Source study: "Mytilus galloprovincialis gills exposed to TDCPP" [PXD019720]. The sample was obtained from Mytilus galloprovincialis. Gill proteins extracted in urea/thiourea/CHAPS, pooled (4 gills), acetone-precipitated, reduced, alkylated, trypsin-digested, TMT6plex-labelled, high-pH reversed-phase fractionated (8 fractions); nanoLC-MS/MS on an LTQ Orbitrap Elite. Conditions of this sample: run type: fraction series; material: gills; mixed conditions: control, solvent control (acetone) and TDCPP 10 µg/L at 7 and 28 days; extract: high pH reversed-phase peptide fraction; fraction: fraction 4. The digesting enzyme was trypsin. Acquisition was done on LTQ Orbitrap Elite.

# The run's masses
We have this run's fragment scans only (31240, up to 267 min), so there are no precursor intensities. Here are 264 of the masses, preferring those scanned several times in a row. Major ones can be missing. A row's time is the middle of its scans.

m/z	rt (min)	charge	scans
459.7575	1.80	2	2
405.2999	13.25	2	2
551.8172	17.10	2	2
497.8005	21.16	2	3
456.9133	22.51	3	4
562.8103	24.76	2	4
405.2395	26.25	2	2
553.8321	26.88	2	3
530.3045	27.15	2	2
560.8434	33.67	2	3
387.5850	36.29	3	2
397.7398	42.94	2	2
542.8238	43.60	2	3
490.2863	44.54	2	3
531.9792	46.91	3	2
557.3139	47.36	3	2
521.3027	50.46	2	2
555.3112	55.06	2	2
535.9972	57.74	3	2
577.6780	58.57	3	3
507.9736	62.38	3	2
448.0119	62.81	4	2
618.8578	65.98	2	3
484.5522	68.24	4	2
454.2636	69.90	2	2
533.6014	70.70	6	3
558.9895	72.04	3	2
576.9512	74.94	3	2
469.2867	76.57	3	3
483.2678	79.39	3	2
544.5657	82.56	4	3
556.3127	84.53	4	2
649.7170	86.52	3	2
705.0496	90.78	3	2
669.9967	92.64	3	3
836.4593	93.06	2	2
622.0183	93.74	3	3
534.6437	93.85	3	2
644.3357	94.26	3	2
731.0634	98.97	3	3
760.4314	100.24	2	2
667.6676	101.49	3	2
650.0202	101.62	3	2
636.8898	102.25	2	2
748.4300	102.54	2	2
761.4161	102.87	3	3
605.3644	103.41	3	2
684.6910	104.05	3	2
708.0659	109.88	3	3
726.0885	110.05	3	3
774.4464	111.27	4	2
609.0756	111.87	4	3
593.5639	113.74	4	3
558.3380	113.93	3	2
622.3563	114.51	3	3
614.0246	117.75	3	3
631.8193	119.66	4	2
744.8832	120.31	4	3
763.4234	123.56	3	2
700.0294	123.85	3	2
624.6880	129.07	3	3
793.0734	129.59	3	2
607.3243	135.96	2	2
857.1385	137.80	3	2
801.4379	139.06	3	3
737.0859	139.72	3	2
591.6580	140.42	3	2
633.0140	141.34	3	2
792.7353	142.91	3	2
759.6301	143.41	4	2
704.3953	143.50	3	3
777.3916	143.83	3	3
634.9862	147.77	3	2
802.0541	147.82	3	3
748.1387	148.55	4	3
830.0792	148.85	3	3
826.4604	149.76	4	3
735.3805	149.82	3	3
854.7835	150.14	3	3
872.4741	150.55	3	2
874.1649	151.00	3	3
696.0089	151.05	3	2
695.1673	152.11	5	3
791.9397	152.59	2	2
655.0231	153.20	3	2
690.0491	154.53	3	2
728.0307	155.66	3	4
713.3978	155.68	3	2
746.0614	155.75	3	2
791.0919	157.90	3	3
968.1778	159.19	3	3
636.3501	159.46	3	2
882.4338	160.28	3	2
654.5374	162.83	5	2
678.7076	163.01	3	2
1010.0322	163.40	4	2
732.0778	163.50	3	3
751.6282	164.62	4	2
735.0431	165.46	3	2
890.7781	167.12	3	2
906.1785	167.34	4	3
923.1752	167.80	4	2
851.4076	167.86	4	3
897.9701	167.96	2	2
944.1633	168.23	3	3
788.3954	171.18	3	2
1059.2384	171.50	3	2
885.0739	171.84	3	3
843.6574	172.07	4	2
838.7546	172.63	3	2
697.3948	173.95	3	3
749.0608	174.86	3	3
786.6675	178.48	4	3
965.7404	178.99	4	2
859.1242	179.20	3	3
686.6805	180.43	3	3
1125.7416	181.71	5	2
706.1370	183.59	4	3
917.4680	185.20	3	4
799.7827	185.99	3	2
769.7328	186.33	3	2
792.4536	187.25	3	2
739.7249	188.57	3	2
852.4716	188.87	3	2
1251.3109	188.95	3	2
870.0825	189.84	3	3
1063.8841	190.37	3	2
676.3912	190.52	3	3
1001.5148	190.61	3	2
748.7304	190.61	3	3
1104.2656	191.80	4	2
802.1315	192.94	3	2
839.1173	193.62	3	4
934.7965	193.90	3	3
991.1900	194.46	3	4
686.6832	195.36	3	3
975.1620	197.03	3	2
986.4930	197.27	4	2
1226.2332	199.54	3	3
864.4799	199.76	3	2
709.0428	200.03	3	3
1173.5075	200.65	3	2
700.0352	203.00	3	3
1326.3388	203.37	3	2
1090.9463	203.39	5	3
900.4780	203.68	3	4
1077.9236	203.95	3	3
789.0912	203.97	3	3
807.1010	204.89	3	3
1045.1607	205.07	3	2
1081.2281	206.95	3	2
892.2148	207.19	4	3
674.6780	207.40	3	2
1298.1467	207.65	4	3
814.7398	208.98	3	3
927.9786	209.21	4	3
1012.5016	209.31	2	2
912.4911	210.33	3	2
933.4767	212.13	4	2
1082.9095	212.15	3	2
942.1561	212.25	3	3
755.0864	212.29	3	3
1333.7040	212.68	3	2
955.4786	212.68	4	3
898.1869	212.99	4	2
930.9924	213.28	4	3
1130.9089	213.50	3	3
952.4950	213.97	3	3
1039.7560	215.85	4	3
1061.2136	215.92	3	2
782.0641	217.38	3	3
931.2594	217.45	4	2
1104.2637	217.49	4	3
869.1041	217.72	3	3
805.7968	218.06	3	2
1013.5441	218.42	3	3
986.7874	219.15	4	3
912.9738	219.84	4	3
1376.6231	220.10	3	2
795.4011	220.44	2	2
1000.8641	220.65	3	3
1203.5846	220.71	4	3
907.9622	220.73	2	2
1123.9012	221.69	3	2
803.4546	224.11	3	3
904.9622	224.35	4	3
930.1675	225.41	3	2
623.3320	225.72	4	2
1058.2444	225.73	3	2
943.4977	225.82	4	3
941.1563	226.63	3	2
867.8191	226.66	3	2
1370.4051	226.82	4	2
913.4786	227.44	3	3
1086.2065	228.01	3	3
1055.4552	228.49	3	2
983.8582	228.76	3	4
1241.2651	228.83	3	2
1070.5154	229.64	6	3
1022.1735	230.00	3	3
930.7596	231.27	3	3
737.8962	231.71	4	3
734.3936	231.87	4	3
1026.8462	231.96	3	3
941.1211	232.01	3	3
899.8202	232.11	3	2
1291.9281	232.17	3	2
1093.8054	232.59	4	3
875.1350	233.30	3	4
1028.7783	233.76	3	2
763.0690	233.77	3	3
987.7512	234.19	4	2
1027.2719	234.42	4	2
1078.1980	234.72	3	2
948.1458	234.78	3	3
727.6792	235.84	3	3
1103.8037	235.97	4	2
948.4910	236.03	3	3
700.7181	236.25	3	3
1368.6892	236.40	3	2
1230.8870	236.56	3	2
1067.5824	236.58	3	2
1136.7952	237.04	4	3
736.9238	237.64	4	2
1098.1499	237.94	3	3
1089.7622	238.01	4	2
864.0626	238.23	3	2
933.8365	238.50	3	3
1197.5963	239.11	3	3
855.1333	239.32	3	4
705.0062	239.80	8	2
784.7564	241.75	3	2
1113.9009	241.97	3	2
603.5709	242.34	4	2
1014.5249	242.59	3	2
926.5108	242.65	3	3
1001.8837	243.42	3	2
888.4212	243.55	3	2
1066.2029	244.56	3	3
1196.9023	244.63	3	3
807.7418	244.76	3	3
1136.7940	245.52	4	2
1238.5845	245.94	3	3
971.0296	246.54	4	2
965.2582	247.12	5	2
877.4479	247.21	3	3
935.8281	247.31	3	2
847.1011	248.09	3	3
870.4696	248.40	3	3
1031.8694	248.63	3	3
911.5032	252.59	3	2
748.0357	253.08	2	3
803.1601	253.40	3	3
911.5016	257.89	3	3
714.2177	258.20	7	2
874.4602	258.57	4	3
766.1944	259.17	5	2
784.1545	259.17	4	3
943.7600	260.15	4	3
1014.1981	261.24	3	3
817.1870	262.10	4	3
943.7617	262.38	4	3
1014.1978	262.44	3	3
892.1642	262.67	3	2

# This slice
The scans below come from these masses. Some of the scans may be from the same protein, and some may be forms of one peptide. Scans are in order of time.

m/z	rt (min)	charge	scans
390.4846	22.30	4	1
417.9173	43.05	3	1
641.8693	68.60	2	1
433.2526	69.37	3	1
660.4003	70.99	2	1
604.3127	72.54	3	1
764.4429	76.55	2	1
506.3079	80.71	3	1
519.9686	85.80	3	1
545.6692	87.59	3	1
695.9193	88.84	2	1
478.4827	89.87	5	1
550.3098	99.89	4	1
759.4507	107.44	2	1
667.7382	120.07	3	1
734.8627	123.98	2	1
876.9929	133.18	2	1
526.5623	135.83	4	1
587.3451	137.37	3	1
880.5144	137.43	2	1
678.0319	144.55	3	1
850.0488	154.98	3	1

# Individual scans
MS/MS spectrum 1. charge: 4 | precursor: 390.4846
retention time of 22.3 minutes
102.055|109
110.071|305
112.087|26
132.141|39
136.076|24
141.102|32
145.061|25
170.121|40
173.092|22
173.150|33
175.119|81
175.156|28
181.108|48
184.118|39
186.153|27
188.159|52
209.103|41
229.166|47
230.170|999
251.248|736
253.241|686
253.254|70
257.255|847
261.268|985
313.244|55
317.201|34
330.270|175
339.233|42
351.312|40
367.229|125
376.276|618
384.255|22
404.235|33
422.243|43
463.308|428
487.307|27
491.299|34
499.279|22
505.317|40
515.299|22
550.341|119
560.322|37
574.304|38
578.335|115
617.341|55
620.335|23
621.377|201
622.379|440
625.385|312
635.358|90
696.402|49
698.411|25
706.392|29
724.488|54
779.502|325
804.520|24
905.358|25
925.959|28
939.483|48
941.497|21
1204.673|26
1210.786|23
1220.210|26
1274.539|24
Peak annotations: 376.276 is y1 +K(tmt), 463.308 is y2 +S, 578.335 is y3 +D, 635.358 is y4 +G, 706.392 is y5 +A, 367.229 is b1 +(tmt)-H, 184.118 is b1++, 724.488 is b2 +K(tmt), 491.299 is b5++ +EAG, 560.322 is y3-H2O, 617.341 is y4-H2O, 339.233 is a1, 102.055 is E immonium, 110.071 is H immonium, 230.170 is whole tag
Call: (tmt)-HK(tmt)EAGDSK(tmt)
Chance of being right: 0.99

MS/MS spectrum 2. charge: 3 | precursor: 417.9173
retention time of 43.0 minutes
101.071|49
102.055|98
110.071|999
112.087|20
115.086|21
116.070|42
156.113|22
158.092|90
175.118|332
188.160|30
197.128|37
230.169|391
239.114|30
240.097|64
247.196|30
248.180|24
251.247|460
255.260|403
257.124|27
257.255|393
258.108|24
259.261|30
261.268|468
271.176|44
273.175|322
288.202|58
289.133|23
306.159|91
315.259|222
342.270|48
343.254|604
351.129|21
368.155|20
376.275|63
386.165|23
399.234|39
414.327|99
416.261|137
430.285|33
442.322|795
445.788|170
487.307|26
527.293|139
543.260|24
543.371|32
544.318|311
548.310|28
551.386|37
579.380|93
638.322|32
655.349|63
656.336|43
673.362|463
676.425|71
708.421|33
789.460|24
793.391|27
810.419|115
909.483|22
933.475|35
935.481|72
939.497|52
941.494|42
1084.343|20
Peak annotations: 175.118 is y1 +R, 288.202 is y2 +I, 416.261 is y3 +Q, 544.318 is y4 +Q, 673.362 is y5 +E, 810.419 is y6 +H, 909.483 is y7 +V, 343.254 is b1 +(tmt)-I, 442.322 is b2 +V, 579.380 is b3 +H, 708.421 is b4 +E, 158.092 is y1-NH3, 271.176 is y2-NH3, 399.234 is y3-NH3, 527.293 is y4-NH3, 655.349 is y5-H2O, 656.336 is y5-NH3, 793.391 is y6-NH3, 315.259 is a1, 414.327 is a2, 551.386 is a3, 240.097 is int EQ-H2O, 257.124 is int QQ, 258.108 is int EQ, 368.155 is int EQQ-H2O, 386.165 is int EQQ, 101.071 is Q immonium, 102.055 is E immonium, 110.071 is H immonium, 112.087 is R-NH3 immonium, 230.169 is whole tag
Call: (tmt)-IVHEQQIR
Chance of being right: 0.99

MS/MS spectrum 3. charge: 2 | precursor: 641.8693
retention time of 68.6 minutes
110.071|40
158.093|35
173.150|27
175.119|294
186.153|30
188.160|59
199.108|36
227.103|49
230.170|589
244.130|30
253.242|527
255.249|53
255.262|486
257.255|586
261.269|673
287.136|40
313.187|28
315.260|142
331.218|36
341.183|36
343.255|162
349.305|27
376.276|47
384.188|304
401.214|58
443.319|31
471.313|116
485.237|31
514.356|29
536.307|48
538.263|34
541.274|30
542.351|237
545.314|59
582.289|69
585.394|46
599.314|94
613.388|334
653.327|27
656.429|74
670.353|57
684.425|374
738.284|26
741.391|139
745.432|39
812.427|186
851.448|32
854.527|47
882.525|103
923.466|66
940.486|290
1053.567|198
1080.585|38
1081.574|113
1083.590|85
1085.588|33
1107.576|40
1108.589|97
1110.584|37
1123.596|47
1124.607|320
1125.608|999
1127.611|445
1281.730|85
Peak annotations: 175.119 is y1 +R, 401.214 is y3 +PE, 599.314 is y5 +PT, 670.353 is y6 +A, 741.391 is y7 +A, 812.427 is y8 +A, 940.486 is y9 +Q, 343.255 is b1 +(tmt)-L, 471.313 is b2 +Q, 542.351 is b3 +A, 613.388 is b4 +A, 684.425 is b5 +A, 882.525 is b7 +PT, 158.093 is y1-NH3, 287.136 is y2-NH3, 384.188 is y3-NH3, 485.237 is y4-NH3, 582.289 is y5-NH3, 653.327 is y6-NH3, 923.466 is y9-NH3, 315.260 is a1, 443.319 is a2, 514.356 is a3, 585.394 is a4, 656.429 is a5, 854.527 is a7, 341.183 is int AAPT, 230.170 is whole tag
Call: (tmt)-LQAAAPTPER
Chance of being right: 0.99

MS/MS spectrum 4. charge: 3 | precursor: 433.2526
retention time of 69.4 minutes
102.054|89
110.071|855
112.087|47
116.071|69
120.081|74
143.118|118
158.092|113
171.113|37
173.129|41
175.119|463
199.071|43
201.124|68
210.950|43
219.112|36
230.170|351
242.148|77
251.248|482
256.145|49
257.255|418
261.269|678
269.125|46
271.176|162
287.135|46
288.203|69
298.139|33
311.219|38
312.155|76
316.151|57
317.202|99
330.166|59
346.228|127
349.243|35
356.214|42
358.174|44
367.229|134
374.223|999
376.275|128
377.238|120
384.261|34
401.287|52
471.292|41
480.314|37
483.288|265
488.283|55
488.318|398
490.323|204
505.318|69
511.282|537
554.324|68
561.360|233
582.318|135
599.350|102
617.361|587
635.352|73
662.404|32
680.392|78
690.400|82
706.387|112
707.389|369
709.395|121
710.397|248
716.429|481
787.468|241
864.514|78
Peak annotations: 175.119 is y1 +R, 288.203 is y2 +L, 401.287 is y3 +L, 488.318 is y4 +S, 617.361 is y5 +E, 716.429 is y6 +V, 787.468 is y7 +A, 317.202 is b1 +(tmt)-S, 374.223 is b2 +G, 511.282 is b3 +H, 256.145 is b3++, 582.318 is b4 +A, 158.092 is y1-NH3, 271.176 is y2-NH3, 384.261 is y3-NH3, 471.292 is y4-NH3, 599.350 is y5-H2O, 356.214 is b2-H2O, 346.228 is a2, 483.288 is a3, 554.324 is a4, 143.118 is int AV-CO, 171.113 is int AV, 173.129 is int SL-CO, 201.124 is int SL, 298.139 is int VES-H2O, 312.155 is int ESL-H2O, 316.151 is int VES, 330.166 is int ESL, 102.054 is E immonium, 110.071 is H immonium, 112.087 is R-NH3 immonium, 230.170 is whole tag
Call: (tmt)-SGHAVESLLR
Chance of being right: 0.99

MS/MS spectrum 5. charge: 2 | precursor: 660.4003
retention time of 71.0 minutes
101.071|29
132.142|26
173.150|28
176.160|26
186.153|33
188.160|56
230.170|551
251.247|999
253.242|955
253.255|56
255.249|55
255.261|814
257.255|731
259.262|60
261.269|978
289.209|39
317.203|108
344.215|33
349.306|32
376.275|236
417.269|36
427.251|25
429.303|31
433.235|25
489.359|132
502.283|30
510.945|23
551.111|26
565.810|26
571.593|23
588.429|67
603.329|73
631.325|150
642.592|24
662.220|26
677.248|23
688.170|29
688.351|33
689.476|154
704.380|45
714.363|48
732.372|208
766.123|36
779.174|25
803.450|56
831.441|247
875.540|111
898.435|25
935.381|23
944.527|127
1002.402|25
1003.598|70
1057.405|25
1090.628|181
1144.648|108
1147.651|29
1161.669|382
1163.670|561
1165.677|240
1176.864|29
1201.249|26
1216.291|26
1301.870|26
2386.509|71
Peak annotations: 376.275 is y1 +K(tmt), 489.359 is y2 +L, 588.429 is y3 +V, 689.476 is y4 +T, 875.540 is y6 +GE, 1003.598 is y7 +Q, 317.203 is b1 +(tmt)-S, 502.283 is b3 +QG, 631.325 is b4 +E, 732.372 is b5 +T, 831.441 is b6 +V, 944.527 is b7 +L, 427.251 is b2-H2O, 714.363 is b5-H2O, 289.209 is a1, 417.269 is a2, 603.329 is a4, 704.380 is a5, 803.450 is a6, 101.071 is Q immonium, 230.170 is whole tag
Call: (tmt)-SQGETVLK(tmt)
Chance of being right: 0.99

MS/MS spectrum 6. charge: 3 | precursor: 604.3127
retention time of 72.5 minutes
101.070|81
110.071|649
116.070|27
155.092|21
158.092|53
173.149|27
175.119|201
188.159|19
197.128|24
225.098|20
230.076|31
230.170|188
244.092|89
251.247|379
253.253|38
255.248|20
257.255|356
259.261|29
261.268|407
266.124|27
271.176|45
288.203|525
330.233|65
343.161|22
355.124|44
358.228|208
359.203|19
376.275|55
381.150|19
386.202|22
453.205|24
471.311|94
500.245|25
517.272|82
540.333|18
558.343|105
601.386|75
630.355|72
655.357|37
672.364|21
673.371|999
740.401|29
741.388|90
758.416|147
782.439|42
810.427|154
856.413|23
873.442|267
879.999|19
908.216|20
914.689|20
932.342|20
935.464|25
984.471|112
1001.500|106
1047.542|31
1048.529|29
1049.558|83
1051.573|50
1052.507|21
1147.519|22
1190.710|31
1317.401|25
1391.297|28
Peak annotations: 175.119 is y1 +R, 288.203 is y2 +L, 517.272 is y4 +ND, 630.355 is y5 +I, 758.416 is y6 +Q, 873.442 is y7 +D, 1001.500 is y8 +Q, 358.228 is b1 +(tmt)-Q, 471.311 is b2 +I, 558.343 is b3 +S, 673.371 is b4 +D, 810.427 is b5 +H, 158.092 is y1-NH3, 271.176 is y2-NH3, 386.202 is y3-NH3, 500.245 is y4-NH3, 740.401 is y6-H2O, 741.388 is y6-NH3, 856.413 is y7-NH3, 984.471 is y8-NH3, 540.333 is b3-H2O, 655.357 is b4-H2O, 330.233 is a1, 782.439 is a5, 230.076 is int ND, 244.092 is int QD, 266.124 is int HQ, 343.161 is int IND, 381.150 is int DHQ, 453.205 is int ISDH, 101.070 is Q immonium, 110.071 is H immonium, 230.170 is whole tag
Call: (tmt)-QISDHQDQINDLR
Chance of being right: 0.99

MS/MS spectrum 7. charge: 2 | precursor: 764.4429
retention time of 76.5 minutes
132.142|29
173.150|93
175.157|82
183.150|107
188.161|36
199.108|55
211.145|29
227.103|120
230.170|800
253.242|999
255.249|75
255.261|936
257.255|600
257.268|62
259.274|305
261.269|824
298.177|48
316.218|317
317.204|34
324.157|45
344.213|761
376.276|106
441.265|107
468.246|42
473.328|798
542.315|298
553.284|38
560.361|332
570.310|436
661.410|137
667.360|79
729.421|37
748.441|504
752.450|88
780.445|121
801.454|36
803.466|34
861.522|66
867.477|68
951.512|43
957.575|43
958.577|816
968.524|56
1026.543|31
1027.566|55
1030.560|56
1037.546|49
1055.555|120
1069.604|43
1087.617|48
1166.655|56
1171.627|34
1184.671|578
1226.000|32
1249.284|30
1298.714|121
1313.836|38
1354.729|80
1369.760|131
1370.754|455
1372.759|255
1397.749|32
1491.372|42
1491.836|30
Peak annotations: 376.276 is y1 +K(tmt), 473.328 is y2 +P, 560.361 is y3 +S, 661.410 is y4 +T, 748.441 is y5 +S, 861.522 is y6 +I, 958.577 is y7 +P, 1087.617 is y8 +E, 1184.671 is y9 +P, 344.213 is b1 +(tmt)-N, 441.265 is b2 +P, 570.310 is b3 +E, 667.360 is b4 +P, 780.445 is b5 +I, 867.477 is b6 +S, 968.524 is b7 +T, 1055.555 is b8 +S, 1069.604 is y8-H2O, 1166.655 is y9-H2O, 553.284 is b3-NH3, 1037.546 is b8-H2O, 316.218 is a1, 542.315 is a3, 752.450 is a5, 1027.566 is a8, 183.150 is int PI-CO, 199.108 is int PE-CO, 211.145 is int PI, 227.103 is int PE, 298.177 is int PIS, 324.157 is int PEP, 230.170 is whole tag
Call: (tmt)-NPEPISTSPK(tmt)
Chance of being right: 0.99

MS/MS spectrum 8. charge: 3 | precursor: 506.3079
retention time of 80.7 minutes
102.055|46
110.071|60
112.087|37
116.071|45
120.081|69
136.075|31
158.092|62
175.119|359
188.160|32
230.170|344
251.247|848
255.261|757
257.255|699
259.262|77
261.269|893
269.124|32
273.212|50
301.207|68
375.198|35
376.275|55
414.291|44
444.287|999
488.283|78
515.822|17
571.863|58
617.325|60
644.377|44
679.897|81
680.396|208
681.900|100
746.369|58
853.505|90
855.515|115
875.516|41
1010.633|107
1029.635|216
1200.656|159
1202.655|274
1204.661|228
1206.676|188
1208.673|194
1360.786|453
Peak annotations: 175.119 is y1 +R, 375.198 is y3 +AE, 488.283 is y4 +L, 617.325 is y5 +E, 746.369 is y6 +E, 301.207 is b1 +(tmt)-A, 414.291 is b2 +L, 1029.635 is b5 +K(tmt)EE, 571.863 is b6++ +L, 158.092 is y1-NH3, 273.212 is a1, 102.055 is E immonium, 112.087 is R-NH3 immonium, 230.170 is whole tag
Call: (tmt)-ALK(tmt)EELAER
Chance of being right: 0.90

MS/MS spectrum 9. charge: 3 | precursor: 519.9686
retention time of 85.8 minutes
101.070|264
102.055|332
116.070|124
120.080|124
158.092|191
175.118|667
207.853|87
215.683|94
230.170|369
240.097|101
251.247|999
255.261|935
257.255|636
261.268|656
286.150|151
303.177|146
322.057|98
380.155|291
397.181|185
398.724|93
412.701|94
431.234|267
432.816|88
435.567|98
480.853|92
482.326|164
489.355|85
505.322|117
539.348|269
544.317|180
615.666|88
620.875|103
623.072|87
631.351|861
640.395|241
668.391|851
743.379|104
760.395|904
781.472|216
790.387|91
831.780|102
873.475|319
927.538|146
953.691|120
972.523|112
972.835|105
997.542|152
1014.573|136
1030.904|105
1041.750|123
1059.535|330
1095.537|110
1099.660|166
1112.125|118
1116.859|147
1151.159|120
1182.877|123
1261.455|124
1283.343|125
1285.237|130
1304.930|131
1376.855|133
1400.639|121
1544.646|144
Peak annotations: 175.118 is y1 +R, 303.177 is y2 +Q, 431.234 is y3 +Q, 544.317 is y4 +L, 631.351 is y5 +S, 760.395 is y6 +E, 873.475 is y7 +I, 1059.535 is y9 +GE, 927.538 is b6, 1014.573 is b7 +S, 158.092 is y1-NH3, 286.150 is y2-NH3, 482.326 is b2-NH3, 539.348 is b3-NH3, 668.391 is b4-NH3, 781.472 is b5-NH3, 997.542 is b7-NH3, 101.070 is Q immonium, 102.055 is E immonium, 230.170 is whole tag
Call: (tmt)-LRGEIESLQQR
Chance of being right: 0.99

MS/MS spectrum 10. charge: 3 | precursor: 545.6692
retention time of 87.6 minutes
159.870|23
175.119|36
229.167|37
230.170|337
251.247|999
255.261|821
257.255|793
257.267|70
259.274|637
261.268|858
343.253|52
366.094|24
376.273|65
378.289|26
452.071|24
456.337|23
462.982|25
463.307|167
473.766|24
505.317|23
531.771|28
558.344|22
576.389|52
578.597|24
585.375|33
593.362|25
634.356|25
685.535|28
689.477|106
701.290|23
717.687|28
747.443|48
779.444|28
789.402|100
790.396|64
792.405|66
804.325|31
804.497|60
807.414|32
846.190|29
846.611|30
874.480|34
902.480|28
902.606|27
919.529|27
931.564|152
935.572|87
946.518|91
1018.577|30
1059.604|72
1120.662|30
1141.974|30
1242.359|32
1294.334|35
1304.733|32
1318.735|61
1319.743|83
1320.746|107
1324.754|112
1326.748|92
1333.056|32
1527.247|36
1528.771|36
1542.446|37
Peak annotations: 376.273 is y1 +K(tmt), 463.307 is y2 +S, 576.389 is y3 +I, 689.477 is y4 +L, 804.497 is y5 +D, 919.529 is y6 +D, 946.518 is b4, 473.766 is b4++, 1059.604 is b5 +L, 230.170 is whole tag
Call: (tmt)-EK(tmt)DDLISK(tmt)
Chance of being right: 0.90

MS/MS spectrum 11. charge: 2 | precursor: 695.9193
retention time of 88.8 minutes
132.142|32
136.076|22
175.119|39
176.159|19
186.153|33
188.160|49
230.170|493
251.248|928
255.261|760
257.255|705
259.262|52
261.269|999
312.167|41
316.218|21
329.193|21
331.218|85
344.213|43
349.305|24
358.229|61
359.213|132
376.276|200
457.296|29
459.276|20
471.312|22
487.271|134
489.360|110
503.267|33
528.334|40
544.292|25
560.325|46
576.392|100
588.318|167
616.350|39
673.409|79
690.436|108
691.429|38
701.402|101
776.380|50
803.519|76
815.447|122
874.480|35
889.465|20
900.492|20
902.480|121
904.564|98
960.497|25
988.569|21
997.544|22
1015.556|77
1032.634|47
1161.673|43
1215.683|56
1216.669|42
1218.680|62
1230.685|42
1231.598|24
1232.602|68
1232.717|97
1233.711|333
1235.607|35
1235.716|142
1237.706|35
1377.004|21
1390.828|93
Peak annotations: 376.276 is y1 +K(tmt), 489.360 is y2 +L, 576.392 is y3 +S, 690.436 is y4 +N, 803.519 is y5 +I, 904.564 is y6 +T, 1032.634 is y7 +Q, 359.213 is b1 +(tmt)-E, 487.271 is b2 +Q, 588.318 is b3 +T, 701.402 is b4 +I, 815.447 is b5 +N, 902.480 is b6 +S, 1015.556 is b7 +L, 673.409 is y4-NH3, 997.544 is b7-H2O, 331.218 is a1, 459.276 is a2, 560.325 is a3, 874.480 is a6, 1390.828 is precursor, 230.170 is whole tag
Call: (tmt)-EQTINSLK(tmt)
Chance of being right: 0.99
Probable co-eluting peptide: (tmt)-GSEIC(cam)IATPGR [z=2] - 175.119 is y1, 329.193 is y3, 503.267 is b3, 616.350 is b4, 776.380 is b5, 889.465 is b6, 960.497 is b7

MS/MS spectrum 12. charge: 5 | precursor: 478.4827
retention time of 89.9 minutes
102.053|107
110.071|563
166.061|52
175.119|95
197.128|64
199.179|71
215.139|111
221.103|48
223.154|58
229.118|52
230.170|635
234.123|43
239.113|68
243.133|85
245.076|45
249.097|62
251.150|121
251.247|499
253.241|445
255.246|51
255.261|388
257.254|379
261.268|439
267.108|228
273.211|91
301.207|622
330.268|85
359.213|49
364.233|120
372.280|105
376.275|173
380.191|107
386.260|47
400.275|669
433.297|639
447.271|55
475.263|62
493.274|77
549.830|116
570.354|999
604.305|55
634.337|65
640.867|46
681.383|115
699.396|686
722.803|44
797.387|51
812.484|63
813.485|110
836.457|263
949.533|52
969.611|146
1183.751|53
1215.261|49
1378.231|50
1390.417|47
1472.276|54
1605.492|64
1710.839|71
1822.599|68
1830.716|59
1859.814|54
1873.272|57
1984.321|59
Peak annotations: 376.275 is y1 +K(tmt), 433.297 is y2 +G, 570.354 is y3 +H, 699.396 is y4 +E, 836.457 is y5 +H, 949.533 is y6 +L, 301.207 is b1 +(tmt)-A, 400.275 is b2 +V, 969.611 is b5 +PK(tmt)D, 549.830 is b6++ +E, 681.383 is y4-H2O, 273.211 is a1, 372.280 is a2, 197.128 is int VP, 215.139 is int EL-CO, 223.154 is int LH-CO, 229.118 is int EV, 239.113 is int HE-CO, 243.133 is int EL, 245.076 is int DE, 249.097 is int HE-H2O, 251.150 is int LH, 267.108 is int HE, 364.233 is int LLH, 380.191 is int LHE, 493.274 is int ELLH, 110.071 is H immonium, 230.170 is whole tag
Call: (tmt)-AVPK(tmt)DEVELLHEHGK(tmt)
Chance of being right: 0.99

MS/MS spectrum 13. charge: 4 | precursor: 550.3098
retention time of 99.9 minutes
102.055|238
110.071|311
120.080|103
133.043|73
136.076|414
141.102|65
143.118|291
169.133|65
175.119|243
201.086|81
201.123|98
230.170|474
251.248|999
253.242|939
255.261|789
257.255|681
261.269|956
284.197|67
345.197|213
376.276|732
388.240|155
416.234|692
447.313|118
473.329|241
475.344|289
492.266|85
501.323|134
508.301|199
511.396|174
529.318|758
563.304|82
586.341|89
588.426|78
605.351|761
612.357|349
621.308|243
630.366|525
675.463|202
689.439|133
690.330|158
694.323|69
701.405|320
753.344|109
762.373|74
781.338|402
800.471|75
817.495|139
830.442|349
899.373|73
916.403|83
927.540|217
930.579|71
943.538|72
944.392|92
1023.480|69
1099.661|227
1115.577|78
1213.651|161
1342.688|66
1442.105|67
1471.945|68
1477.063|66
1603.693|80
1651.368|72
Peak annotations: 376.276 is y1 +K(tmt), 475.344 is y2 +V, 588.426 is y3 +L, 675.463 is y4 +S, 927.540 is y6 +HD, 345.197 is b1 +(tmt)-D, 416.234 is b2 +A, 529.318 is b3 +L, 630.366 is b4 +T, 701.405 is b5 +A, 830.442 is b6 +E, 1115.577 is b9 +VAD, 612.357 is b4-H2O, 388.240 is a2, 501.323 is a3, 102.055 is E immonium, 110.071 is H immonium, 230.170 is whole tag
Call: (tmt)-DALTAEVADRHDSLVK(tmt)
Chance of being right: 0.99

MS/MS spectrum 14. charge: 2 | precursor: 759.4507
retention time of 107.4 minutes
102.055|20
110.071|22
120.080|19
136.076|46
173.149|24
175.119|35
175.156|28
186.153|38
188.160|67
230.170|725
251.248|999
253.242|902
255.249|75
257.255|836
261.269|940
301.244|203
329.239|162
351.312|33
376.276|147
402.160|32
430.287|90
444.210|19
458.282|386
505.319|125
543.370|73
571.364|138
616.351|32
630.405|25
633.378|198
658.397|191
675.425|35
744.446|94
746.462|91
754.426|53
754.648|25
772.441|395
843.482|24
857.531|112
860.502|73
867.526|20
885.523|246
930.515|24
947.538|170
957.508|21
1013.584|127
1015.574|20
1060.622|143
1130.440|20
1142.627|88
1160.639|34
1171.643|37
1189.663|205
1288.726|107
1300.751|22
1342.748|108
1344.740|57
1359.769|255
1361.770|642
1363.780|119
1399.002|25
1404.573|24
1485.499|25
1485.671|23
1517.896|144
Peak annotations: 376.276 is y1 +K(tmt), 505.319 is y2 +E, 633.378 is y3 +Q, 746.462 is y4 +I, 860.502 is y5 +N, 947.538 is y6 +S, 1060.622 is y7 +L, 1189.663 is y8 +E, 329.239 is b1 +(tmt)-V, 458.282 is b2 +E, 571.364 is b3 +L, 658.397 is b4 +S, 772.441 is b5 +N, 885.523 is b6 +I, 1013.584 is b7 +Q, 1142.627 is b8 +E, 616.351 is y3-NH3, 843.482 is y5-NH3, 930.515 is y6-NH3, 1171.643 is y8-H2O, 754.426 is b5-H2O, 301.244 is a1, 430.287 is a2, 543.370 is a3, 630.405 is a4, 744.446 is a5, 857.531 is a6, 1517.896 is precursor, 444.210 is int ELSN, 102.055 is E immonium, 230.170 is whole tag
Call: (tmt)-VELSNIQEK(tmt)
Chance of being right: 0.99

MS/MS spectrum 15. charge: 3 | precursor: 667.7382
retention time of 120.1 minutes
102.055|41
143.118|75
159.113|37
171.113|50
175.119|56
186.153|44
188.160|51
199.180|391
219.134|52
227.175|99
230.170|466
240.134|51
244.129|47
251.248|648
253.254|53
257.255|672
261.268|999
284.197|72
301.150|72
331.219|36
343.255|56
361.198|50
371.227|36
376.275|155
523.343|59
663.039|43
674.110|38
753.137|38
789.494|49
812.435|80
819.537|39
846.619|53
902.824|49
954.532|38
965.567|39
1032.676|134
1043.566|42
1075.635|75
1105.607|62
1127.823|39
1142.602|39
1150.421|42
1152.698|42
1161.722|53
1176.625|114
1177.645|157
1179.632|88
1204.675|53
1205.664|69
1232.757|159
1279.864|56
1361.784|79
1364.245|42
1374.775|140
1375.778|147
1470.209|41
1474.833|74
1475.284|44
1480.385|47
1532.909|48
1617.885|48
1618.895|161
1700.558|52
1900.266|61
Peak annotations: 376.275 is y1 +K(tmt), 846.619 is y3 +K(tmt)I, 1032.676 is y5 +AD, 1161.722 is y6 +E, 1232.757 is y7 +A, 1361.784 is y8 +E, 227.175 is b2 +II, 284.197 is b3 +G, 371.227 is b4 +S, 199.180 is a2, 102.055 is E immonium, 230.170 is whole tag
Call: IIGSVGIEAEADK(tmt)IK(tmt)
Chance of being right: 0.98

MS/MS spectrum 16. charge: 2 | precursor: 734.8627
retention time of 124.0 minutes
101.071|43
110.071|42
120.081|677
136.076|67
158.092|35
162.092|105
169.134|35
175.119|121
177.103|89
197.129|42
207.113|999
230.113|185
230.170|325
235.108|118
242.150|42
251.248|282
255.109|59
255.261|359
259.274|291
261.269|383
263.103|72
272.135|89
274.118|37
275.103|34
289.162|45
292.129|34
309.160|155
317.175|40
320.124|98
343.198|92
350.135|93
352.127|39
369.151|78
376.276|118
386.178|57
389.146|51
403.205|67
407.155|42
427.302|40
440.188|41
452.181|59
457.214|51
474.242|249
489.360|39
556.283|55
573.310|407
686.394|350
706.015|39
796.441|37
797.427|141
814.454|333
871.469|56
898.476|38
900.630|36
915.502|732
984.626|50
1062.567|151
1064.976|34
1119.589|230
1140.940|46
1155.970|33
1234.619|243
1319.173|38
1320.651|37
Peak annotations: 175.119 is y1 +R, 289.162 is y2 +N, 403.205 is y3 +N, 474.242 is y4 +A, 573.310 is y5 +V, 686.394 is y6 +I, 814.454 is y7 +Q, 915.502 is y8 +T, 1062.567 is y9 +F, 1119.589 is y10 +G, 1234.619 is y11 +D, 235.108 is b2 +SF, 350.135 is b3 +D, 407.155 is b4 +G, 158.092 is y1-NH3, 272.135 is y2-NH3, 386.178 is y3-NH3, 457.214 is y4-NH3, 556.283 is y5-NH3, 797.427 is y7-NH3, 898.476 is y8-NH3, 389.146 is b4-H2O, 207.113 is a2, 230.113 is int TQ, 242.150 is int QI, 263.103 is int FD, 320.124 is int FDG, 343.198 is int TQI, 101.071 is Q immonium, 120.081 is F immonium
Call: SFDGFTQIVANNR
Chance of being right: 0.99

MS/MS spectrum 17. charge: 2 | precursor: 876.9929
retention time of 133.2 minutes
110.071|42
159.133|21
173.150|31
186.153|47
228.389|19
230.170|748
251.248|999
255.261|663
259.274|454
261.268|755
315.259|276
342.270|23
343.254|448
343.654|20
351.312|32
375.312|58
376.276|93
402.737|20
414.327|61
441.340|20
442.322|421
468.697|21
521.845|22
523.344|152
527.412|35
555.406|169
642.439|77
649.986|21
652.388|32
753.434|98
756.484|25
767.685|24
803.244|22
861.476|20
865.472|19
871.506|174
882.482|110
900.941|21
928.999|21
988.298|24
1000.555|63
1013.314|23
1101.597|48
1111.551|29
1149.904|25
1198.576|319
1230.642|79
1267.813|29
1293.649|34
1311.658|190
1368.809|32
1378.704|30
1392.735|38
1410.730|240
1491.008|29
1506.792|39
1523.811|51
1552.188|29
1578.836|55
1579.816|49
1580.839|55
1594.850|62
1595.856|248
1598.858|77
Peak annotations: 376.276 is y1 +K(tmt), 523.344 is y2 +F, 652.388 is y3 +E, 753.434 is y4 +T, 882.482 is y5 +E, 1111.551 is y7 +ND, 1198.576 is y8 +S, 1311.658 is y9 +I, 1410.730 is y10 +V, 343.254 is b1 +(tmt)-I, 442.322 is b2 +V, 555.406 is b3 +I, 642.439 is b4 +S, 756.484 is b5 +N, 871.506 is b6 +D, 1000.555 is b7 +E, 1101.597 is b8 +T, 1230.642 is b9 +E, 1293.649 is y9-H2O, 1392.735 is y10-H2O, 315.259 is a1, 414.327 is a2, 527.412 is a3, 230.170 is whole tag
Call: (tmt)-IVISNDETEFK(tmt)
Chance of being right: 0.99

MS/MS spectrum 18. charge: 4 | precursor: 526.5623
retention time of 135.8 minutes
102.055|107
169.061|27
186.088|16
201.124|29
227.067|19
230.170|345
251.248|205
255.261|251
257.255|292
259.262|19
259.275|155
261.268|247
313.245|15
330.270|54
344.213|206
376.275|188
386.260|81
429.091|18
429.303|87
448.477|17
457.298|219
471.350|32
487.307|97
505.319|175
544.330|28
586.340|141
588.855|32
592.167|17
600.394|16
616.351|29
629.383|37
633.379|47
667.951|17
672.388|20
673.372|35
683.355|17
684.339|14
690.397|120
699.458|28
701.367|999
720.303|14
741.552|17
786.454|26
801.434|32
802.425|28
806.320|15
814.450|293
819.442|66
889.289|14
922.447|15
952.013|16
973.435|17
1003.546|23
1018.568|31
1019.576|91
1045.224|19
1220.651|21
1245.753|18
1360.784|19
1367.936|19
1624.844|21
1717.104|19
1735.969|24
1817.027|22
Peak annotations: 376.275 is y1 +K(tmt), 505.319 is y2 +E, 633.379 is y3 +Q, 690.397 is y4 +G, 819.442 is y5 +E, 588.855 is y6++ +K(tmt), 344.213 is b1 +(tmt)-N, 457.298 is b2 +L, 586.340 is b3 +E, 701.367 is b4 +D, 814.450 is b5 +L, 487.307 is y2-H2O, 616.351 is y3-NH3, 672.388 is y4-H2O, 673.372 is y4-NH3, 801.434 is y5-H2O, 683.355 is b4-H2O, 684.339 is b4-NH3, 429.303 is a2, 786.454 is a5, 186.088 is int GQ, 471.350 is int IK(tmt), 544.330 is int K(tmt)EG, 600.394 is int IK(tmt)E, 699.458 is int DLIK(tmt), 102.055 is E immonium, 230.170 is whole tag
Call: (tmt)-NLEDLIK(tmt)EGQEK(tmt)
Chance of being right: 0.99

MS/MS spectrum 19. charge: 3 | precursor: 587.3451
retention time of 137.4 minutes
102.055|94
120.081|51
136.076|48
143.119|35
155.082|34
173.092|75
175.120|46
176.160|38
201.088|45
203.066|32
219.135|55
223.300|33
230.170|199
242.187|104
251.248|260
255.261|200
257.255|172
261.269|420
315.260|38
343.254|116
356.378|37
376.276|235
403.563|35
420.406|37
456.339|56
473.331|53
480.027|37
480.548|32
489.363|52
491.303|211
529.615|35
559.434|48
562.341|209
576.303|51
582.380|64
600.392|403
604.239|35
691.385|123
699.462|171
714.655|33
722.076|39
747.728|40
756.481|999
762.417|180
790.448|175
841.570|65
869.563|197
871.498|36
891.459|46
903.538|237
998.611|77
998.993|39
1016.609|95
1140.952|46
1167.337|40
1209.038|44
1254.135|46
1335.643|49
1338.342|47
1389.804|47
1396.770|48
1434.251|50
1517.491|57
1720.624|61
Peak annotations: 376.276 is y1 +K(tmt), 491.303 is y2 +D, 562.341 is y3 +A, 691.385 is y4 +E, 762.417 is y5 +A, 891.459 is y6 +E, 343.254 is b1 +(tmt)-I, 456.339 is b2 +I, 600.392 is b4 +GS, 699.462 is b5 +V, 756.481 is b6 +G, 869.563 is b7 +I, 998.611 is b8 +E, 582.380 is b4-H2O, 315.260 is a1, 841.570 is a7, 173.092 is int EA-CO, 201.088 is int EA, 102.055 is E immonium, 230.170 is whole tag
Call: (tmt)-IIGSVGIEAEADK(tmt)
Chance of being right: 0.99

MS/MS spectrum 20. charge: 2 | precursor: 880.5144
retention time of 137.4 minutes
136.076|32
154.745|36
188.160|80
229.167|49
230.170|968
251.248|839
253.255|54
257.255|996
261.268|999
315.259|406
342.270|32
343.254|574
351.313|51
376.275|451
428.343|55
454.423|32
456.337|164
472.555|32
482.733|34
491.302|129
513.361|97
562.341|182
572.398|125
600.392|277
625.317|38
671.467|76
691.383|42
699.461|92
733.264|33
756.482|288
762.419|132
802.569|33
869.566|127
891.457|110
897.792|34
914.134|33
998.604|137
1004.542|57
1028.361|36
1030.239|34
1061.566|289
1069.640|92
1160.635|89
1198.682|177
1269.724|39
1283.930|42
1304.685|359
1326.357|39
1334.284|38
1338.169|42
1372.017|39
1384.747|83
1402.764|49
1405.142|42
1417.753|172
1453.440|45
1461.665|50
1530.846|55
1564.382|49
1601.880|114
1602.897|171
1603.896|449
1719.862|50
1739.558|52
The same neutral mass as scan 19, in a different charge state and at about the same time. The peaks in common include scan 19's b7, b8, y1, y2, y3, y4, y5 and y6.
Peak annotations: 376.275 is y1 +K(tmt), 491.302 is y2 +D, 562.341 is y3 +A, 691.383 is y4 +E, 762.419 is y5 +A, 891.457 is y6 +E, 1004.542 is y7 +I, 1061.566 is y8 +G, 1160.635 is y9 +V, 1304.685 is y11 +GS, 343.254 is b1 +(tmt)-I, 456.337 is b2 +I, 513.361 is b3 +G, 600.392 is b4 +S, 699.461 is b5 +V, 756.482 is b6 +G, 869.566 is b7 +I, 998.604 is b8 +E, 1069.640 is b9 +A, 1198.682 is b10 +E, 1269.724 is b11 +A, 1384.747 is b12 +D, 315.259 is a1, 428.343 is a2, 572.398 is a4, 671.467 is a5, 230.170 is whole tag
Call: (tmt)-IIGSVGIEAEADK(tmt)
Chance of being right: 0.99

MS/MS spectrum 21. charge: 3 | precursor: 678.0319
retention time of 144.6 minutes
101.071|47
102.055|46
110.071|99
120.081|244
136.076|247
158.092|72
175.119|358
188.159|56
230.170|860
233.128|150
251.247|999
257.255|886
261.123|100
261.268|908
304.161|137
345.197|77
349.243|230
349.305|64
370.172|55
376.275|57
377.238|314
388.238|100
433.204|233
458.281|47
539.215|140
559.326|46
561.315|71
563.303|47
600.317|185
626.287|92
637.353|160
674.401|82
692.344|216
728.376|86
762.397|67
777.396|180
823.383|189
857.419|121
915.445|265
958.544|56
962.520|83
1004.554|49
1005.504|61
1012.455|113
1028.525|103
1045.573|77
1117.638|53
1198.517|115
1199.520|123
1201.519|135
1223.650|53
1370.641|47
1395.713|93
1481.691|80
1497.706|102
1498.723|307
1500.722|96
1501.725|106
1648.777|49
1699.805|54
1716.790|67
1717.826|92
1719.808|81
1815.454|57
Peak annotations: 175.119 is y1 +R, 304.161 is y2 +E, 433.204 is y3 +E, 1004.554 is y6 +VK(tmt)D, 1117.638 is y7 +L, 559.326 is y7++, 377.238 is b1 +(tmt)-F, 637.353 is b3 +PY, 915.445 is b5 +YD, 1028.525 is b6 +L, 158.092 is y1-NH3, 349.243 is a1, 539.215 is int PYYD, 102.055 is E immonium, 120.081 is F immonium, 136.076 is Y immonium, 230.170 is whole tag
Call: (tmt)-FPYYDLVK(tmt)DEER
Chance of being right: 0.99

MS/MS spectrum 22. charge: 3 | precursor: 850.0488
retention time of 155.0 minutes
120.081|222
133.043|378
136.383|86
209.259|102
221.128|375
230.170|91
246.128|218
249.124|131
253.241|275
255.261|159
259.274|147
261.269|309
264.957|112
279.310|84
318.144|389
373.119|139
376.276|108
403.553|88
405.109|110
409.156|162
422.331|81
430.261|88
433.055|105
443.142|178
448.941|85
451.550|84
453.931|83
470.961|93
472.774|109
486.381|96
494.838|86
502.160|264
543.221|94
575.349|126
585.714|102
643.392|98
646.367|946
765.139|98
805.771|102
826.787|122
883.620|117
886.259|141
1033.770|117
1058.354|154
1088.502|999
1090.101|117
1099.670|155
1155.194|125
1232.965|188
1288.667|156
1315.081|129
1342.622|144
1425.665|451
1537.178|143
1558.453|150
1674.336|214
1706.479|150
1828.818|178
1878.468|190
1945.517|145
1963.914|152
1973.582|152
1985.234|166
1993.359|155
Peak annotations: none
Call: not identified

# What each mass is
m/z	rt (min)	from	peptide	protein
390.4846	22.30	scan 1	(tmt)-HK(tmt)EAGDSK(tmt)	Hypoxia up-regulated protein 1 (A0A8B6D4X4)
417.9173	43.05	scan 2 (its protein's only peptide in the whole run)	(tmt)-IVHEQQIR	Dynein heavy chain 2, cytosolic (A0A8B6GVD5) (rests on one peptide)
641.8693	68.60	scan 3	(tmt)-LQAAAPTPER	Ribosome-binding protein 1 (A0A8B6D5B5)
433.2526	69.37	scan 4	(tmt)-SGHAVESLLR	Cilia- and flagella-associated protein 126 (A0A8B6HJY0)
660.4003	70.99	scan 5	(tmt)-SQGETVLK(tmt)	Golgin subfamily B member 1 (A0A8B6HT29)
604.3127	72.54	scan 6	(tmt)-QISDHQDQINDLR	Golgin subfamily B member 1 (A0A8B6HT29)
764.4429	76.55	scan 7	(tmt)-NPEPISTSPK(tmt)	Cilia- and flagella-associated protein 126 (A0A8B6HJY0)
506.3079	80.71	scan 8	(tmt)-ALK(tmt)EELAER	Golgin subfamily B member 1 (A0A8B6HT29)
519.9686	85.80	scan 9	(tmt)-LRGEIESLQQR	Golgin subfamily B member 1 (A0A8B6HT29)
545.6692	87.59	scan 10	(tmt)-EK(tmt)DDLISK(tmt)	Golgin subfamily B member 1 (A0A8B6HT29)
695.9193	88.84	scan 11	(tmt)-EQTINSLK(tmt)	Golgin subfamily B member 1 (A0A8B6HT29)
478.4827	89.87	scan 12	(tmt)-AVPK(tmt)DEVELLHEHGK(tmt)	Ribosome-binding protein 1 (A0A8B6D5B5)
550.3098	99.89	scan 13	(tmt)-DALTAEVADRHDSLVK(tmt)	Golgin subfamily B member 1 (A0A8B6HT29)
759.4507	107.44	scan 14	(tmt)-VELSNIQEK(tmt)	Golgin subfamily B member 1 (A0A8B6HT29)
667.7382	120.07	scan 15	IIGSVGIEAEADK(tmt)IK(tmt)	Large ribosomal subunit protein P2 (B6ZCB1)
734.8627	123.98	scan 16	SFDGFTQIVANNR	Cilia- and flagella-associated protein 126 (A0A8B6HJY0)
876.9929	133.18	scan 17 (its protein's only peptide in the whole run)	(tmt)-IVISNDETEFK(tmt)	PH domain-containing protein (A0A8B6BZI0) (rests on one peptide)
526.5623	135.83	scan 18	(tmt)-NLEDLIK(tmt)EGQEK(tmt)	Large ribosomal subunit protein P2 (B6ZCB1)
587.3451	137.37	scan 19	(tmt)-IIGSVGIEAEADK(tmt)	Large ribosomal subunit protein P2 (B6ZCB1)
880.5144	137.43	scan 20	(tmt)-IIGSVGIEAEADK(tmt)	Large ribosomal subunit protein P2 (B6ZCB1)
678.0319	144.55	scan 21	(tmt)-FPYYDLVK(tmt)DEER	Hypoxia up-regulated protein 1 (A0A8B6D4X4)
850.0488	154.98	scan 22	unlabelled	-

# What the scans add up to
- Scans 1 and 21: 2 peptides of Hypoxia up-regulated protein 1 (MGAL_10B092176A, A0A8B6D4X4). These scans cover residues 110-121 and 522-529 of its 593 residues.
- Scans 3 and 12: 2 peptides of Ribosome-binding protein 1 (MGAL_10B082617, A0A8B6D5B5). These scans cover residues 145-159 and 199-208 of its 214 residues.
- Scans 4, 7 and 16: 3 peptides of Cilia- and flagella-associated protein 126 (MGAL_10B037626, A0A8B6HJY0). These scans cover residues 34-46, 84-93 and 148-157 of its 238 residues.
- Scans 5, 6, 8, 9, 10, 11, 13 and 14: 8 peptides of Golgin subfamily B member 1 (MGAL_10B045670, A0A8B6HT29). These scans cover residues 528-543, 626-633, 1417-1429, 1753-1771, 1774-1782, 1959-1967 and 2179-2186 of its 2251 residues.
- Scans 15, 18, 19 and 20: 3 peptides of Large ribosomal subunit protein P2 (p2, B6ZCB1). These scans cover residues 26-40 and 50-61 of its 112 residues.